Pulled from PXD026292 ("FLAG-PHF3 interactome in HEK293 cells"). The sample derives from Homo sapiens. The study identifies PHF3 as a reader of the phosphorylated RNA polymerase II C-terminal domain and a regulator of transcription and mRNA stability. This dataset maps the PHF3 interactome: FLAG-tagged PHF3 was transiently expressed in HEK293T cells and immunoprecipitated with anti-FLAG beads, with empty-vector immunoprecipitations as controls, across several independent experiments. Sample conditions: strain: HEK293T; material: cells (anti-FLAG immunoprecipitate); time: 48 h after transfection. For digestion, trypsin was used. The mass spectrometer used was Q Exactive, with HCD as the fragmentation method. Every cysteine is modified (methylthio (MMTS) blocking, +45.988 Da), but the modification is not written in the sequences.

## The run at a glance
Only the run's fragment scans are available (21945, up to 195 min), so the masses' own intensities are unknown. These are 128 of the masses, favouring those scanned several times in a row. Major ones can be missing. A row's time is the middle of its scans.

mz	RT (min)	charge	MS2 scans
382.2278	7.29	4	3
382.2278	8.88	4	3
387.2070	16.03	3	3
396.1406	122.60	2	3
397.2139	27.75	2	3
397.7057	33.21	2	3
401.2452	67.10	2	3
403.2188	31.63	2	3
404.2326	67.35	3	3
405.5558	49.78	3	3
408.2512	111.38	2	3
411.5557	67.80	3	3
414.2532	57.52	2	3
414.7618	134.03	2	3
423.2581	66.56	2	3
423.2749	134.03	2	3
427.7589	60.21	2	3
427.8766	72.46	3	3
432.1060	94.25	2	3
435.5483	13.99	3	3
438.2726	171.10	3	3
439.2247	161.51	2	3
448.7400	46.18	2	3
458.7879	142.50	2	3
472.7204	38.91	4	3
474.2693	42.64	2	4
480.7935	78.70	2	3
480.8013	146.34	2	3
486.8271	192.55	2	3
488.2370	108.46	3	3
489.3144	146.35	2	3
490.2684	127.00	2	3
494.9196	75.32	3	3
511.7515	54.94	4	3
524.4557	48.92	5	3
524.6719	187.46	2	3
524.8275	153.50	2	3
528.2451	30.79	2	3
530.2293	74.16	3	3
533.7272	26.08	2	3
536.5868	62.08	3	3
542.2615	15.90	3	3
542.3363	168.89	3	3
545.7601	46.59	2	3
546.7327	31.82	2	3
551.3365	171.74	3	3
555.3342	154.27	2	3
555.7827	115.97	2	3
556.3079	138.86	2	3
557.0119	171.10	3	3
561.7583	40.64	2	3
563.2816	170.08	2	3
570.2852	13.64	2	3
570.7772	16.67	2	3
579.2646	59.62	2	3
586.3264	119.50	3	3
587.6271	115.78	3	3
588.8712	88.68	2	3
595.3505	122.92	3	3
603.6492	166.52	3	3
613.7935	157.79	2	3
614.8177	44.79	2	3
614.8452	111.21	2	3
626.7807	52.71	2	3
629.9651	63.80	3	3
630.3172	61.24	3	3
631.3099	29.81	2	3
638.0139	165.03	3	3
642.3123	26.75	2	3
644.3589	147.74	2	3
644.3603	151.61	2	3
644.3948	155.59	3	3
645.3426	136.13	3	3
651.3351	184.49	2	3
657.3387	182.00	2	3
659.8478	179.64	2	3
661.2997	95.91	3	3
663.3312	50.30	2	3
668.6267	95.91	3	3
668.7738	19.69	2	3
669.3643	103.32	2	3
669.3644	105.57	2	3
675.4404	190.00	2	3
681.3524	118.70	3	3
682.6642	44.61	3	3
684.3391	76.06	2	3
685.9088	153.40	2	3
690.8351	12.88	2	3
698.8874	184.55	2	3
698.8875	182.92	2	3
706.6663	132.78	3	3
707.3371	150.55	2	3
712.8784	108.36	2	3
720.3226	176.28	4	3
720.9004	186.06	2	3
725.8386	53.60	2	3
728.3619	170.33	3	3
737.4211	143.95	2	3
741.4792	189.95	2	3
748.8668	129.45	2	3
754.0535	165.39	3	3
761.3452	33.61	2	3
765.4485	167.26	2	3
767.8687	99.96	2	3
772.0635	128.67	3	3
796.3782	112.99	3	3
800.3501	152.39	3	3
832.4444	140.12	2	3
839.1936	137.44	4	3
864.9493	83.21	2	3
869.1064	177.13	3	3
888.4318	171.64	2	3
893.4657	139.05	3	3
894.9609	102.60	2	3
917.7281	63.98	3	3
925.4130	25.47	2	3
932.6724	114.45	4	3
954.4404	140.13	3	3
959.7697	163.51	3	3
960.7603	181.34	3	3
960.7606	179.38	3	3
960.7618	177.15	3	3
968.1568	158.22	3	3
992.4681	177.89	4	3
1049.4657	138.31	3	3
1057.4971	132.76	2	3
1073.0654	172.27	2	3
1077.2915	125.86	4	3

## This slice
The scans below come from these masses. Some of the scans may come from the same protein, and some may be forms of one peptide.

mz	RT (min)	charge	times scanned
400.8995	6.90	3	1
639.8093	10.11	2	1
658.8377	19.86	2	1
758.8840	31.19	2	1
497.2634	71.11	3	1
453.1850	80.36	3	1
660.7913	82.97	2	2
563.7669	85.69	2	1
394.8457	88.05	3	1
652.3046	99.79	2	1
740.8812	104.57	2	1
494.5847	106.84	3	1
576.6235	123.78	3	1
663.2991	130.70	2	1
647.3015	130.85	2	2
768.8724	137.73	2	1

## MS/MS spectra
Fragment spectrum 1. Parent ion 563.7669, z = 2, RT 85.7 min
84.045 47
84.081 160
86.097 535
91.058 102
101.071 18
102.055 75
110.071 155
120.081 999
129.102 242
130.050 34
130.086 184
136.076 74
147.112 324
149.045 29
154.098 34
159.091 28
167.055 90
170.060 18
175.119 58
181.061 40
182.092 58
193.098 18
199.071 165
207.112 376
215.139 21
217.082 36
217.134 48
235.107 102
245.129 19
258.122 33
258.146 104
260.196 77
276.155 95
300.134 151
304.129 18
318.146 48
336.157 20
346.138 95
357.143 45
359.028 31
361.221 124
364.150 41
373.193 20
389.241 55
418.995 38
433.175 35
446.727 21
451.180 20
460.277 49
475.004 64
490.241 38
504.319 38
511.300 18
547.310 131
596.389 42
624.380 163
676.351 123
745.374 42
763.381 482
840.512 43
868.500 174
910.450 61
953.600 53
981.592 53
Match: [+42.0106]-SSFSESALEK
Est. probability: 99%
Marked peaks:
- imm(E-H2O), 84.045
- imm(K-NH3), 84.081
- imm(L/I), 86.097
- a1, 102.055
- imm(F), 120.081
- y1-H2O, 129.102
- b1, 130.050
- y1-NH3, 130.086
- y1, 147.112
- b2-H2O, 199.071
- internal SF-CO, 207.112
- b2, 217.082
- internal SF, 235.107
- y2-H2O, 258.146
- y2, 276.155
- a3, 336.157
- b3-H2O, 346.138
- b3, 364.150
- y7-H2O^2, 373.193
- y3, 389.241
- b4-H2O, 433.175
- y8-H2O^2, 446.727
- b4, 451.180
- y4, 460.277
- y9-H2O^2, 490.241
- y5, 547.310
- y6, 676.351
- y7-H2O, 745.374
- y7, 763.381
- y8, 910.450

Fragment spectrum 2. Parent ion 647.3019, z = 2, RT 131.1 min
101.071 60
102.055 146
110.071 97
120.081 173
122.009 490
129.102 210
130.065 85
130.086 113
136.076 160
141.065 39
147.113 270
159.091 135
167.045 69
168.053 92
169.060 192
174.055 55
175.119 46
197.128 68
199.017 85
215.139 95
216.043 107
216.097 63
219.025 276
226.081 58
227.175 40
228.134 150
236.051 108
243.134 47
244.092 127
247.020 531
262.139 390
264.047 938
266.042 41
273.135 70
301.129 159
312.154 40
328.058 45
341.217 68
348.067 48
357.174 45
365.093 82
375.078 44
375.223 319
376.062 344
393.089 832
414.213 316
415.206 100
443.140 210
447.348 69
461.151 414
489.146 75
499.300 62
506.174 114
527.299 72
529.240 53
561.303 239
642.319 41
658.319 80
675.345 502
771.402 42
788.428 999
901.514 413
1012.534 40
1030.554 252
Match: CNEIINWLDK
Est. probability: 99%
Marked peaks:
- imm(E), 102.055
- a1, 122.009
- y1-H2O, 129.102
- y1-NH3, 130.086
- y1, 147.113
- imm(W), 159.091
- internal EI-CO, 215.139
- internal NE-CO, 216.097
- internal NE-H2O, 226.081
- internal II, 227.175
- internal IN, 228.134
- a2, 236.051
- internal EI, 243.134
- internal NE, 244.092
- b2-NH3, 247.020
- y2, 262.139
- b2, 264.047
- internal NW-CO, 273.135
- internal NW, 301.129
- internal IIN, 341.217
- internal NEI, 357.174
- a3, 365.093
- b3-H2O, 375.078
- y3, 375.223
- b3-NH3, 376.062
- b3, 393.089
- internal INW, 414.213
- b4-NH3, 489.146
- b4, 506.174
- internal IINW, 527.299
- internal NWLD, 529.240
- y4, 561.303
- y5-NH3, 658.319
- y5, 675.345
- y6-NH3, 771.402
- y6, 788.428
- y7, 901.514
- y8, 1030.554

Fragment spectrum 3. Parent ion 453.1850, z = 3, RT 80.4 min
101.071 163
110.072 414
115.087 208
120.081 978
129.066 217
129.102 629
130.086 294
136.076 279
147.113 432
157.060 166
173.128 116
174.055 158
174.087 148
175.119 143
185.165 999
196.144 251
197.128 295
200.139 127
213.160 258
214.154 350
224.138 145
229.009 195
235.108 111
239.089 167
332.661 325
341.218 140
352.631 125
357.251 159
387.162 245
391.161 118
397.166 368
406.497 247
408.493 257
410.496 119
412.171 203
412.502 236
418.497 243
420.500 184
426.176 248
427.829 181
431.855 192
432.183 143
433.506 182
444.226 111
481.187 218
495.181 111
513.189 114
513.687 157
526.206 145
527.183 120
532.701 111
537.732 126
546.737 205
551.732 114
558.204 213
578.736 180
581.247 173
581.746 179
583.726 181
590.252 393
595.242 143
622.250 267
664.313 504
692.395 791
Match: NSLESYAFNM[+15.9949]K with a calcium ion in place of two protons (+37.947 Da); the site is not settled
Est. probability: 25%
Marked peaks:
- imm(F), 120.081
- y1-H2O, 129.102
- y1-NH3, 130.086
- imm(Y), 136.076
- y1, 147.113
- a2, 174.087
- y3-NH3, 391.161
- parent-CH4SO^3, 431.855
- y8-H2O^2, 513.189
- y8-NH3^2, 513.687
- y9-CH4SO^2, 546.737
- y9^2, 578.736
- y10-CH4SO^2, 590.252
- y10^2, 622.250

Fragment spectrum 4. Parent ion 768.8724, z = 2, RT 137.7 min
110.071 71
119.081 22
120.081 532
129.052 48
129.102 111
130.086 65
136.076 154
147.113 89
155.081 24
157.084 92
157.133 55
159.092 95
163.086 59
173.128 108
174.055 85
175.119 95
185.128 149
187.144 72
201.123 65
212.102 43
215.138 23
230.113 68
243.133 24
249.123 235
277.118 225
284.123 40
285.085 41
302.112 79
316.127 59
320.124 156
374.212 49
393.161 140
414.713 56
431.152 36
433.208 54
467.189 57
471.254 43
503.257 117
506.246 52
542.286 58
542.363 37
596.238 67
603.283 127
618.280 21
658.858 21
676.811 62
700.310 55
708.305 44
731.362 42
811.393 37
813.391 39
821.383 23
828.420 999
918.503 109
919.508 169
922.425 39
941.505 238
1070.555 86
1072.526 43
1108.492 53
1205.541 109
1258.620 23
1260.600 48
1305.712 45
Match: LAFPGETLSDIPCK
Est. probability: 99%
Marked peaks:
- imm(F), 120.081
- y1-H2O, 129.102
- y1-NH3, 130.086
- y1, 147.113
- a2, 157.133
- b2, 185.128
- internal PGE, 284.123
- y3, 393.161
- y4, 506.246
- y11^2, 603.283
- y12^2, 676.811
- y6, 708.305
- y7, 821.383
- y8, 922.425
- y10, 1108.492
- y11, 1205.541

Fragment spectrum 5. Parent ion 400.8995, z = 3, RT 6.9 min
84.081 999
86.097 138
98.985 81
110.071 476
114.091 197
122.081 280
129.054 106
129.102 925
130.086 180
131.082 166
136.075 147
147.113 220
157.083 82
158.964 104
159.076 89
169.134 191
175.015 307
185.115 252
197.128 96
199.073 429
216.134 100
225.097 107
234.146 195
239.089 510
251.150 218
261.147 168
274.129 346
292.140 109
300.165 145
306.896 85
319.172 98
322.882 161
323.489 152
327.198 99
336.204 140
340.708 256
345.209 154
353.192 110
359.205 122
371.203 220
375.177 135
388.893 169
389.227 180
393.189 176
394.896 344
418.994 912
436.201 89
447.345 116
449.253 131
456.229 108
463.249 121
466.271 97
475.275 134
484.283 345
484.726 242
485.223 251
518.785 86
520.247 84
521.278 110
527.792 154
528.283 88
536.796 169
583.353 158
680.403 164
Match: EIAGIVLDVGSK
Est. probability: 90%
Marked peaks:
- imm(K-NH3), 84.081
- imm(L/I), 86.097
- y1-H2O, 129.102
- y1-NH3, 130.086
- y1, 147.113
- y2-H2O, 216.134
- y2, 234.146
- y7^2, 359.205
- parent-H2O^3, 394.896
- b5-H2O, 466.271
- b5, 484.283
- b6, 583.353

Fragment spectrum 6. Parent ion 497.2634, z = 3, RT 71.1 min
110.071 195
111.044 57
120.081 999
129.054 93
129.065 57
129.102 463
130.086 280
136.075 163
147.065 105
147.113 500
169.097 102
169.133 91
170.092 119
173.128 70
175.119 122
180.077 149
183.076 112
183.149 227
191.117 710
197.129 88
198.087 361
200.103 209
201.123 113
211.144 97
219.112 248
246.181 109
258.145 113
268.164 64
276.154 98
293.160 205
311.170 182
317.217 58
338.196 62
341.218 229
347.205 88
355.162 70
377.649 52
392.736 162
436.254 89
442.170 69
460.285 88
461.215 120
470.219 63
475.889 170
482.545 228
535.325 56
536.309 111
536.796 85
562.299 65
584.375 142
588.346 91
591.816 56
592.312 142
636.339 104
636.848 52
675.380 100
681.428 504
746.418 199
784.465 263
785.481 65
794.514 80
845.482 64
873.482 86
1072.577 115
Match: not identified

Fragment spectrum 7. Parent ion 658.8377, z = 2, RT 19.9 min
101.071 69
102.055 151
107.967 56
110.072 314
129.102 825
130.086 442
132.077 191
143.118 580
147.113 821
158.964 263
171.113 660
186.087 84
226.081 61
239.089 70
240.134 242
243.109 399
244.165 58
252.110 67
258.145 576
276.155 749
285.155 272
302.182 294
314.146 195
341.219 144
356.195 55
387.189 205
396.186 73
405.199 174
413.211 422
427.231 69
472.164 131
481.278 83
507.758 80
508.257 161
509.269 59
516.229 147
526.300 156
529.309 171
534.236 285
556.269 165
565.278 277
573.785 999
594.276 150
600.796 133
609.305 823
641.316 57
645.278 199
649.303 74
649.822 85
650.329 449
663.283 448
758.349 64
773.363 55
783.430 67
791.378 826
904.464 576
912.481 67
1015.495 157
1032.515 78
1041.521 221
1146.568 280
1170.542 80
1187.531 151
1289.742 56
Match: VANQIKEEEEK
Est. probability: 99%
Marked peaks:
- imm(Q), 101.071
- imm(E), 102.055
- y1-H2O, 129.102
- y1-NH3, 130.086
- a2, 143.118
- y1, 147.113
- b2, 171.113
- internal AN, 186.087
- internal NQ, 243.109
- y2-H2O, 258.145
- y2, 276.155
- b3, 285.155
- internal ANQ, 314.146
- internal NQI, 356.195
- y3-H2O, 387.189
- y6^2, 396.186
- y3, 405.199
- b4, 413.211
- internal ANQI, 427.231
- y8-H2O^2, 507.758
- y8-NH3^2, 508.257
- b5-NH3, 509.269
- y4-H2O, 516.229
- b5, 526.300
- y4, 534.236
- y9-NH3^2, 565.278
- y9^2, 573.785
- y10-NH3^2, 600.796
- y10^2, 609.305
- y5-H2O, 645.278
- parent-H2O^2, 649.822
- parent-NH3^2, 650.329
- y5, 663.283
- y6-H2O, 773.363
- b7, 783.430
- y6, 791.378
- y7, 904.464
- b8, 912.481
- y8-NH3, 1015.495
- y8, 1032.515
- b9, 1041.521
- y9, 1146.568

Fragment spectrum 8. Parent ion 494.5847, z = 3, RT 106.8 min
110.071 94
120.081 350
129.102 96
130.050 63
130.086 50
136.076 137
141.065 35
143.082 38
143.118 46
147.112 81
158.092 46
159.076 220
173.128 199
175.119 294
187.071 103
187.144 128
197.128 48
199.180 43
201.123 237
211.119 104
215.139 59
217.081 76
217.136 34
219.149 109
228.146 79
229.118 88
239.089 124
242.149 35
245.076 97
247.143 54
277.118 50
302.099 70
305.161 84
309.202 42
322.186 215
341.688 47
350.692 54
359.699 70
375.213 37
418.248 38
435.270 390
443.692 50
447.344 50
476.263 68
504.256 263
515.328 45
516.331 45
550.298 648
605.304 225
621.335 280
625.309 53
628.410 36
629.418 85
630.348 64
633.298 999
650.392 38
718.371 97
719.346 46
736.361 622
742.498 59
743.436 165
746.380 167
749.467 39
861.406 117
Match: ARFEELN[+0.9840]ADLFR
Est. probability: 99%
Marked peaks:
- imm(F), 120.081
- y1-NH3, 158.092
- internal N[+0.9840]A-CO, 159.076
- y1, 175.119
- internal N[+0.9840]A, 187.071
- internal LN[+0.9840]-CO, 201.123
- b2-NH3, 211.119
- b2, 228.146
- internal LN[+0.9840], 229.118
- internal FE, 277.118
- internal N[+0.9840]AD, 302.099
- y2-NH3, 305.161
- y2, 322.186
- b3, 375.213
- y3-NH3, 418.248
- y3, 435.270
- a4, 476.263
- b4, 504.256
- y4, 550.298
- a5, 605.304
- y5, 621.335
- b5, 633.298
- y6, 736.361
- b6, 746.380
- b7, 861.406

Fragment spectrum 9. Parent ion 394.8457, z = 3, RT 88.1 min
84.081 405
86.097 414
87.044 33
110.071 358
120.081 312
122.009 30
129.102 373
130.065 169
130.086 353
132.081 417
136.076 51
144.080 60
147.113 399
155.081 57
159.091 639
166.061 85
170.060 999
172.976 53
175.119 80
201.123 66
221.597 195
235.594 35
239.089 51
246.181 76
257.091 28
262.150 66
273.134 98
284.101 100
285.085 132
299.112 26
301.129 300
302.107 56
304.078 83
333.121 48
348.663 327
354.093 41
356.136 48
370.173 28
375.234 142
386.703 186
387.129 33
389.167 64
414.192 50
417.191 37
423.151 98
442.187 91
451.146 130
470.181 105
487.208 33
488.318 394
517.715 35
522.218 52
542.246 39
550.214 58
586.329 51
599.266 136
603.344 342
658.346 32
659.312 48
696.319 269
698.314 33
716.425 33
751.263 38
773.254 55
Match: WYHPGCFVK
Est. probability: 99%
Marked peaks:
- imm(K-NH3), 84.081
- imm(H), 110.071
- imm(F), 120.081
- y1-H2O, 129.102
- y1-NH3, 130.086
- imm(Y), 136.076
- y1, 147.113
- imm(W), 159.091
- y2, 246.181
- internal PGC, 304.078
- y6^2, 348.663
- internal GCF, 354.093
- parent-NH3^3, 389.167
- y7^2, 417.191
- internal PGCF, 451.146
- b3, 487.208
- y4, 542.246
- internal PGCFV, 550.214
- y5, 599.266
- y6, 696.319

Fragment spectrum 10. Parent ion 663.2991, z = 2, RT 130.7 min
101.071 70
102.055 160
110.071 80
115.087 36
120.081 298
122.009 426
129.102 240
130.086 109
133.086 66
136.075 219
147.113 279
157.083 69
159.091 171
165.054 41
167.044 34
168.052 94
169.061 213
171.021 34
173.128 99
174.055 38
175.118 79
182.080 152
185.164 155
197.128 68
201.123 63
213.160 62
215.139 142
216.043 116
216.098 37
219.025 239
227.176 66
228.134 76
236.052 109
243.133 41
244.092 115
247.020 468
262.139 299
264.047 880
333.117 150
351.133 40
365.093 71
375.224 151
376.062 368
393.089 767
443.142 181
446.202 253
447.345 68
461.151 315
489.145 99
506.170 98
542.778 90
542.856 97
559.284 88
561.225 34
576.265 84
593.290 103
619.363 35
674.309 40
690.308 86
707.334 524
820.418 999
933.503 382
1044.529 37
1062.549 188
Relative to scan 2, the neutral mass is about 31.99 Da heavier. Recurring here: scan 2's b2, b3, b4, y1, y2 and y3. Shifted by that mass: that scan's y4 to 593.290, y5 to 707.334, y6 to 820.418, y7 to 933.503, y8 to 1062.549.
Match: CNEIINW[+31.9898]LDK
Est. probability: 90%
Marked peaks:
- imm(E), 102.055
- a1, 122.009
- y1-H2O, 129.102
- y1-NH3, 130.086
- y1, 147.113
- imm(W), 159.091
- internal EI-CO, 215.139
- internal NE-CO, 216.098
- internal II, 227.176
- internal IN, 228.134
- a2, 236.052
- internal EI, 243.133
- internal NE, 244.092
- b2-NH3, 247.020
- y2, 262.139
- b2, 264.047
- internal NW[+31.9898], 333.117
- a3, 365.093
- y3, 375.224
- b3-NH3, 376.062
- b3, 393.089
- internal INW[+31.9898], 446.202
- b4-NH3, 489.145
- b4, 506.170
- internal IINW[+31.9898], 559.284
- internal NW[+31.9898]LD, 561.225
- y4-NH3, 576.265
- y4, 593.290
- y5-NH3, 690.308
- y5, 707.334
- y6, 820.418
- y7, 933.503
- y8-H2O, 1044.529
- y8, 1062.549

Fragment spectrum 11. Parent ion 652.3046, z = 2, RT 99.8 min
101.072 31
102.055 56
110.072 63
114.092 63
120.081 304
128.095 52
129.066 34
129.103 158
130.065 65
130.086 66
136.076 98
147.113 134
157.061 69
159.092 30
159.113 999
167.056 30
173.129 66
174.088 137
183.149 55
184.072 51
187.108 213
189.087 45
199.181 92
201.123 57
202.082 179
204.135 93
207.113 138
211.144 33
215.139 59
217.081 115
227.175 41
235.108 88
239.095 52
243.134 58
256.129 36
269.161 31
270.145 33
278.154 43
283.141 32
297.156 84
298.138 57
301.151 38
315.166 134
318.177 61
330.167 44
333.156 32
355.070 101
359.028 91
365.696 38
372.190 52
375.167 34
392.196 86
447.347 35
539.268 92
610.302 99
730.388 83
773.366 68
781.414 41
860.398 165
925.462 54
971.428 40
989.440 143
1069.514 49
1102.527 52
Match: NSLESYAFNMK
Est. probability: 99%
Marked peaks:
- imm(E), 102.055
- imm(F), 120.081
- y1-H2O, 129.103
- y1-NH3, 130.086
- imm(Y), 136.076
- y1, 147.113
- a2, 174.088
- b2-H2O, 184.072
- b2, 202.082
- y2, 278.154
- b3-H2O, 297.156
- b3-NH3, 298.138
- b3, 315.166
- internal SLE, 330.167
- internal AFN, 333.156
- y3-NH3, 375.167
- y3, 392.196
- y4, 539.268
- y5, 610.302
- y6, 773.366
- y7, 860.398
- y8-H2O, 971.428
- y8, 989.440
- y9, 1102.527

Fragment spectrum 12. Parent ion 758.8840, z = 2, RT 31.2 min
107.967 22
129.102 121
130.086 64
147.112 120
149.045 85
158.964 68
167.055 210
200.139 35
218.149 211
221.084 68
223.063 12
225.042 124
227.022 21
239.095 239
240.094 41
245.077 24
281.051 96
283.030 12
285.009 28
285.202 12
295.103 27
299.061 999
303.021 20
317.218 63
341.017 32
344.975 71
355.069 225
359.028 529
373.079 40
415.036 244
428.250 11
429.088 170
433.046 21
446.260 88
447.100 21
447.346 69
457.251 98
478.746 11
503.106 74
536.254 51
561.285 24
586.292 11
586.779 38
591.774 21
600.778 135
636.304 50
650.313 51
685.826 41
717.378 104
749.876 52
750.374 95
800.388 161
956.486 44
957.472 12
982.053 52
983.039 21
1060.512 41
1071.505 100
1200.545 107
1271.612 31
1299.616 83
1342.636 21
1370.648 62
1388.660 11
Match: RKGDEVDGVDEVAK
Est. probability: 99%
Marked peaks:
- y1-H2O, 129.102
- y1-NH3, 130.086
- y1, 147.112
- y2-H2O, 200.139
- y2, 218.149
- b2, 285.202
- y3, 317.218
- y4-H2O, 428.250
- y4, 446.260
- b4, 457.251
- b9^2, 478.746
- b10^2, 536.254
- y5, 561.285
- b5, 586.292
- b11-H2O^2, 591.774
- b11^2, 600.778
- b12^2, 650.313
- b13^2, 685.826
- y7, 717.378
- parent-H2O^2, 749.876
- parent-NH3^2, 750.374
- b7, 800.388
- b9, 956.486
- y10, 1060.512
- b10, 1071.505
- b11, 1200.545
- a12, 1271.612
- b12, 1299.616
- y13-H2O, 1342.636
- b13, 1370.648

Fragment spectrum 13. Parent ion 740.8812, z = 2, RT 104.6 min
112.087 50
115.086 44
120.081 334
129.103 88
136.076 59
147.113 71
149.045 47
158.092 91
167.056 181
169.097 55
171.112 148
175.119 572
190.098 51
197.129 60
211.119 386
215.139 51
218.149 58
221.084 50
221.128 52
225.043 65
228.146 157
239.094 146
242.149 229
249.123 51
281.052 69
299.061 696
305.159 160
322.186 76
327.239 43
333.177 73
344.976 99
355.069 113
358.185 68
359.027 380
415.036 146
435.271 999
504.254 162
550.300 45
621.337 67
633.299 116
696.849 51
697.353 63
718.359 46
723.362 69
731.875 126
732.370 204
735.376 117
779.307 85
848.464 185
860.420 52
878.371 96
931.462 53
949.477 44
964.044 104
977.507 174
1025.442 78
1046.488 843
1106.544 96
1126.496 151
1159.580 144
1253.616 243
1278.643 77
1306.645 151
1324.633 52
Compared with scan 8, this peptide measures about 0.98 Da lighter. The peaks in common include that scan's b2, b4, b5, y1, y2, y3, y4 and y5. Moved by the same mass: scan 8's b7 to 860.420, y6 to 735.376.
Match: ARFEELNADLFR
Est. probability: 99%
Marked peaks:
- imm(R-NH3), 112.087
- imm(F), 120.081
- y1-NH3, 158.092
- y1, 175.119
- b2-NH3, 211.119
- b2, 228.146
- y2-NH3, 305.159
- y2, 322.186
- b3-NH3, 358.185
- y3, 435.271
- b4, 504.254
- y4, 550.300
- y5, 621.337
- b5, 633.299
- y11-NH3^2, 696.849
- y11-NH3^2+i, 697.353
- y6-NH3, 718.359
- parent-H2O^2, 731.875
- parent-NH3^2, 732.370
- y6, 735.376
- y7, 848.464
- b7, 860.420
- b8, 931.462
- y8, 977.507
- b9, 1046.488
- y9, 1106.544
- b10, 1159.580
- y10, 1253.616
- a11, 1278.643
- b11, 1306.645

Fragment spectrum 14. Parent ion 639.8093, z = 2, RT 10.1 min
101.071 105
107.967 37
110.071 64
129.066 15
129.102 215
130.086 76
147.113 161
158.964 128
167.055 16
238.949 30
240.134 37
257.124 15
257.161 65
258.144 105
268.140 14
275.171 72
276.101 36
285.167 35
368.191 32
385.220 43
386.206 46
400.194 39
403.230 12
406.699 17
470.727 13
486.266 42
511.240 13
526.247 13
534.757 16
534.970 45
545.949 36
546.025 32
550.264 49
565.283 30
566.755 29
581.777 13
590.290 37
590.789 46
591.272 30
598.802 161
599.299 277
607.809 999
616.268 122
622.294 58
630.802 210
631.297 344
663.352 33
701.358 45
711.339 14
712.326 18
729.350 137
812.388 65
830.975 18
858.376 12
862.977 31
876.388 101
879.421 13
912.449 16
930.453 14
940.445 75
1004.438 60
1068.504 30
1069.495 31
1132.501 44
Match: QRDSEIM[+15.9949]QQK
Est. probability: 99%
Marked peaks:
- a1, 101.071
- y1-H2O, 129.102
- y1-NH3, 130.086
- y1, 147.113
- y2-H2O, 257.161
- y2-NH3, 258.144
- b2-NH3, 268.140
- y2, 275.171
- b2, 285.167
- y3-H2O, 385.220
- y3-NH3, 386.206
- b3, 400.194
- y3, 403.230
- y4-CH4SO, 486.266
- y4, 550.264
- b9^2, 566.755
- parent-CH4SO^2, 607.809
- b5, 616.268
- parent-H2O^2, 630.802
- parent-NH3^2, 631.297
- y5, 663.352
- a6, 701.358
- b6-H2O, 711.339
- b6-NH3, 712.326
- b6, 729.350
- b7-CH4SO, 812.388
- b7-H2O, 858.376
- b7, 876.388
- y7, 879.421
- y8-CH4SO, 930.453
- b8-CH4SO, 940.445
- b8, 1004.438
- b9-CH4SO, 1068.504
- b9, 1132.501

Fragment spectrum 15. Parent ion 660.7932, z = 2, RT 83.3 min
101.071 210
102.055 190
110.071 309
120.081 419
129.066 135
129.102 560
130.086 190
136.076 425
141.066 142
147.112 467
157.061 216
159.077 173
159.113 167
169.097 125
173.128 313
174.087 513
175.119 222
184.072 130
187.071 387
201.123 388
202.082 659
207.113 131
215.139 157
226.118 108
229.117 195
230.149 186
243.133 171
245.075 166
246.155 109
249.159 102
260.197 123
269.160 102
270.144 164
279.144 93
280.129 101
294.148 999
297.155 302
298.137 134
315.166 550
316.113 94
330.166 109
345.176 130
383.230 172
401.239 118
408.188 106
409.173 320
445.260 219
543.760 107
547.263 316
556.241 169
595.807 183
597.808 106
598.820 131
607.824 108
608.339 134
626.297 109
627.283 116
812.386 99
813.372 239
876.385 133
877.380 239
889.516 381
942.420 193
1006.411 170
Compared with scan 11, this peptide measures about 16.98 Da heavier. Shared peaks include that scan's b2, b3 and y1. Shifted by that mass: that scan's y3 to 409.173, y4 to 556.241, y5 to 627.283, y7 to 877.380, y8 to 1006.411.
Match: NSLESYAFN[+0.9840]M[+15.9949]K
Est. probability: 99%
Marked peaks:
- imm(E), 102.055
- imm(F), 120.081
- y1-H2O, 129.102
- y1-NH3, 130.086
- imm(Y), 136.076
- y1, 147.112
- internal SL-CO, 173.128
- a2, 174.087
- b2-H2O, 184.072
- internal SL, 201.123
- b2, 202.082
- internal LE-CO, 215.139
- y2-CH4SO, 230.149
- internal LE, 243.133
- y2, 294.148
- b3-H2O, 297.155
- b3-NH3, 298.137
- b3, 315.166
- internal SLE, 330.166
- y3-CH4SO, 345.176
- y3, 409.173
- y4, 556.241
- y5, 627.283
- y7-CH4SO, 813.372
- y7, 877.380
- y8-CH4SO, 942.420
- y8, 1006.411

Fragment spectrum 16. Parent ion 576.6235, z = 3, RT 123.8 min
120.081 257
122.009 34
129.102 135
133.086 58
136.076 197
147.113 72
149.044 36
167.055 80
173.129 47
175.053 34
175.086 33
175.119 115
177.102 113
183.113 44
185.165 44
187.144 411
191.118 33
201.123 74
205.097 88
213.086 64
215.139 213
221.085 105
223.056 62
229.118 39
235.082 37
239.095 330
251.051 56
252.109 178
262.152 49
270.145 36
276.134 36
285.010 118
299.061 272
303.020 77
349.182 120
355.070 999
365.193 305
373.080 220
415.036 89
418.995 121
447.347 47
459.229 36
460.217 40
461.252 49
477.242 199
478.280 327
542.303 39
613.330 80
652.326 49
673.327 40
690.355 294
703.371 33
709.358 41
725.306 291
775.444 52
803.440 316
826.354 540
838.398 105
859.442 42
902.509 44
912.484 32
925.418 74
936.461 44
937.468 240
Match: NHLLPDIVTCVQSSR
Est. probability: 99%
Marked peaks:
- y1, 175.119
- b2-NH3, 235.082
- b2, 252.109
- y2, 262.152
- y3, 349.182
- b3, 365.193
- y4-H2O, 459.229
- y4-NH3, 460.217
- b4-NH3, 461.252
- y4, 477.242
- b4, 478.280
- b6-NH3, 673.327
- b6, 690.355
- y6, 725.306
- a7, 775.444
- b7, 803.440
- y7, 826.354
- b8, 902.509
- y8, 925.418

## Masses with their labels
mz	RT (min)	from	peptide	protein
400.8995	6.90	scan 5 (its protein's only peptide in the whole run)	EIAGIVLDVGSK	CRYZL1 (rests on one peptide)
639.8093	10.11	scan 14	QRDSEIM[+15.9949]QQK	SERF2
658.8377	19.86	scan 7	VANQIKEEEEK	SEC23IP
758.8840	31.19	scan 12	RKGDEVDGVDEVAK	PARP1
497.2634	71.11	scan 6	unassigned	-
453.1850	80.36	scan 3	NSLESYAFNM[+15.9949]K with a calcium ion in place of two protons (+37.947 Da); the site is not settled (only a guess)	HSPA8, if the peptide is right
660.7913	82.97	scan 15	NSLESYAFN[+0.9840]M[+15.9949]K	HSPA8
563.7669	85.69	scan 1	[+42.0106]-SSFSESALEK	RPRD1B
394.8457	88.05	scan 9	WYHPGCFVK	PARP1
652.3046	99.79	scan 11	NSLESYAFNMK	HSPA8
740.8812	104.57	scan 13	ARFEELNADLFR	HSPA8 (or a close relative)
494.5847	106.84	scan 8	ARFEELN[+0.9840]ADLFR	HSPA8 (or a close relative)
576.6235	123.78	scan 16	NHLLPDIVTCVQSSR	NTPCR
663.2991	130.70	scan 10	CNEIINW[+31.9898]LDK	HSPA8
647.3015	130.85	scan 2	CNEIINWLDK	HSPA8
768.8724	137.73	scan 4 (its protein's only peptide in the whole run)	LAFPGETLSDIPCK	CHAF1A (rests on one peptide)

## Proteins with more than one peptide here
- Scans 2, 8, 10, 11, 13 and 15: 3 peptides of Heat shock cognate 71 kDa protein (HSPA8, P11142). These scans cover residues 300-311, 540-550 and 574-583 of its 646 residues. 1 of the peptides could also come from a close relative. Scan 3 may belong here too.
- Scans 9 and 12: 2 peptides of Poly [ADP-ribose] polymerase 1 (PARP1, P09874). These scans cover residues 157-165 and 208-221 of its 1014 residues.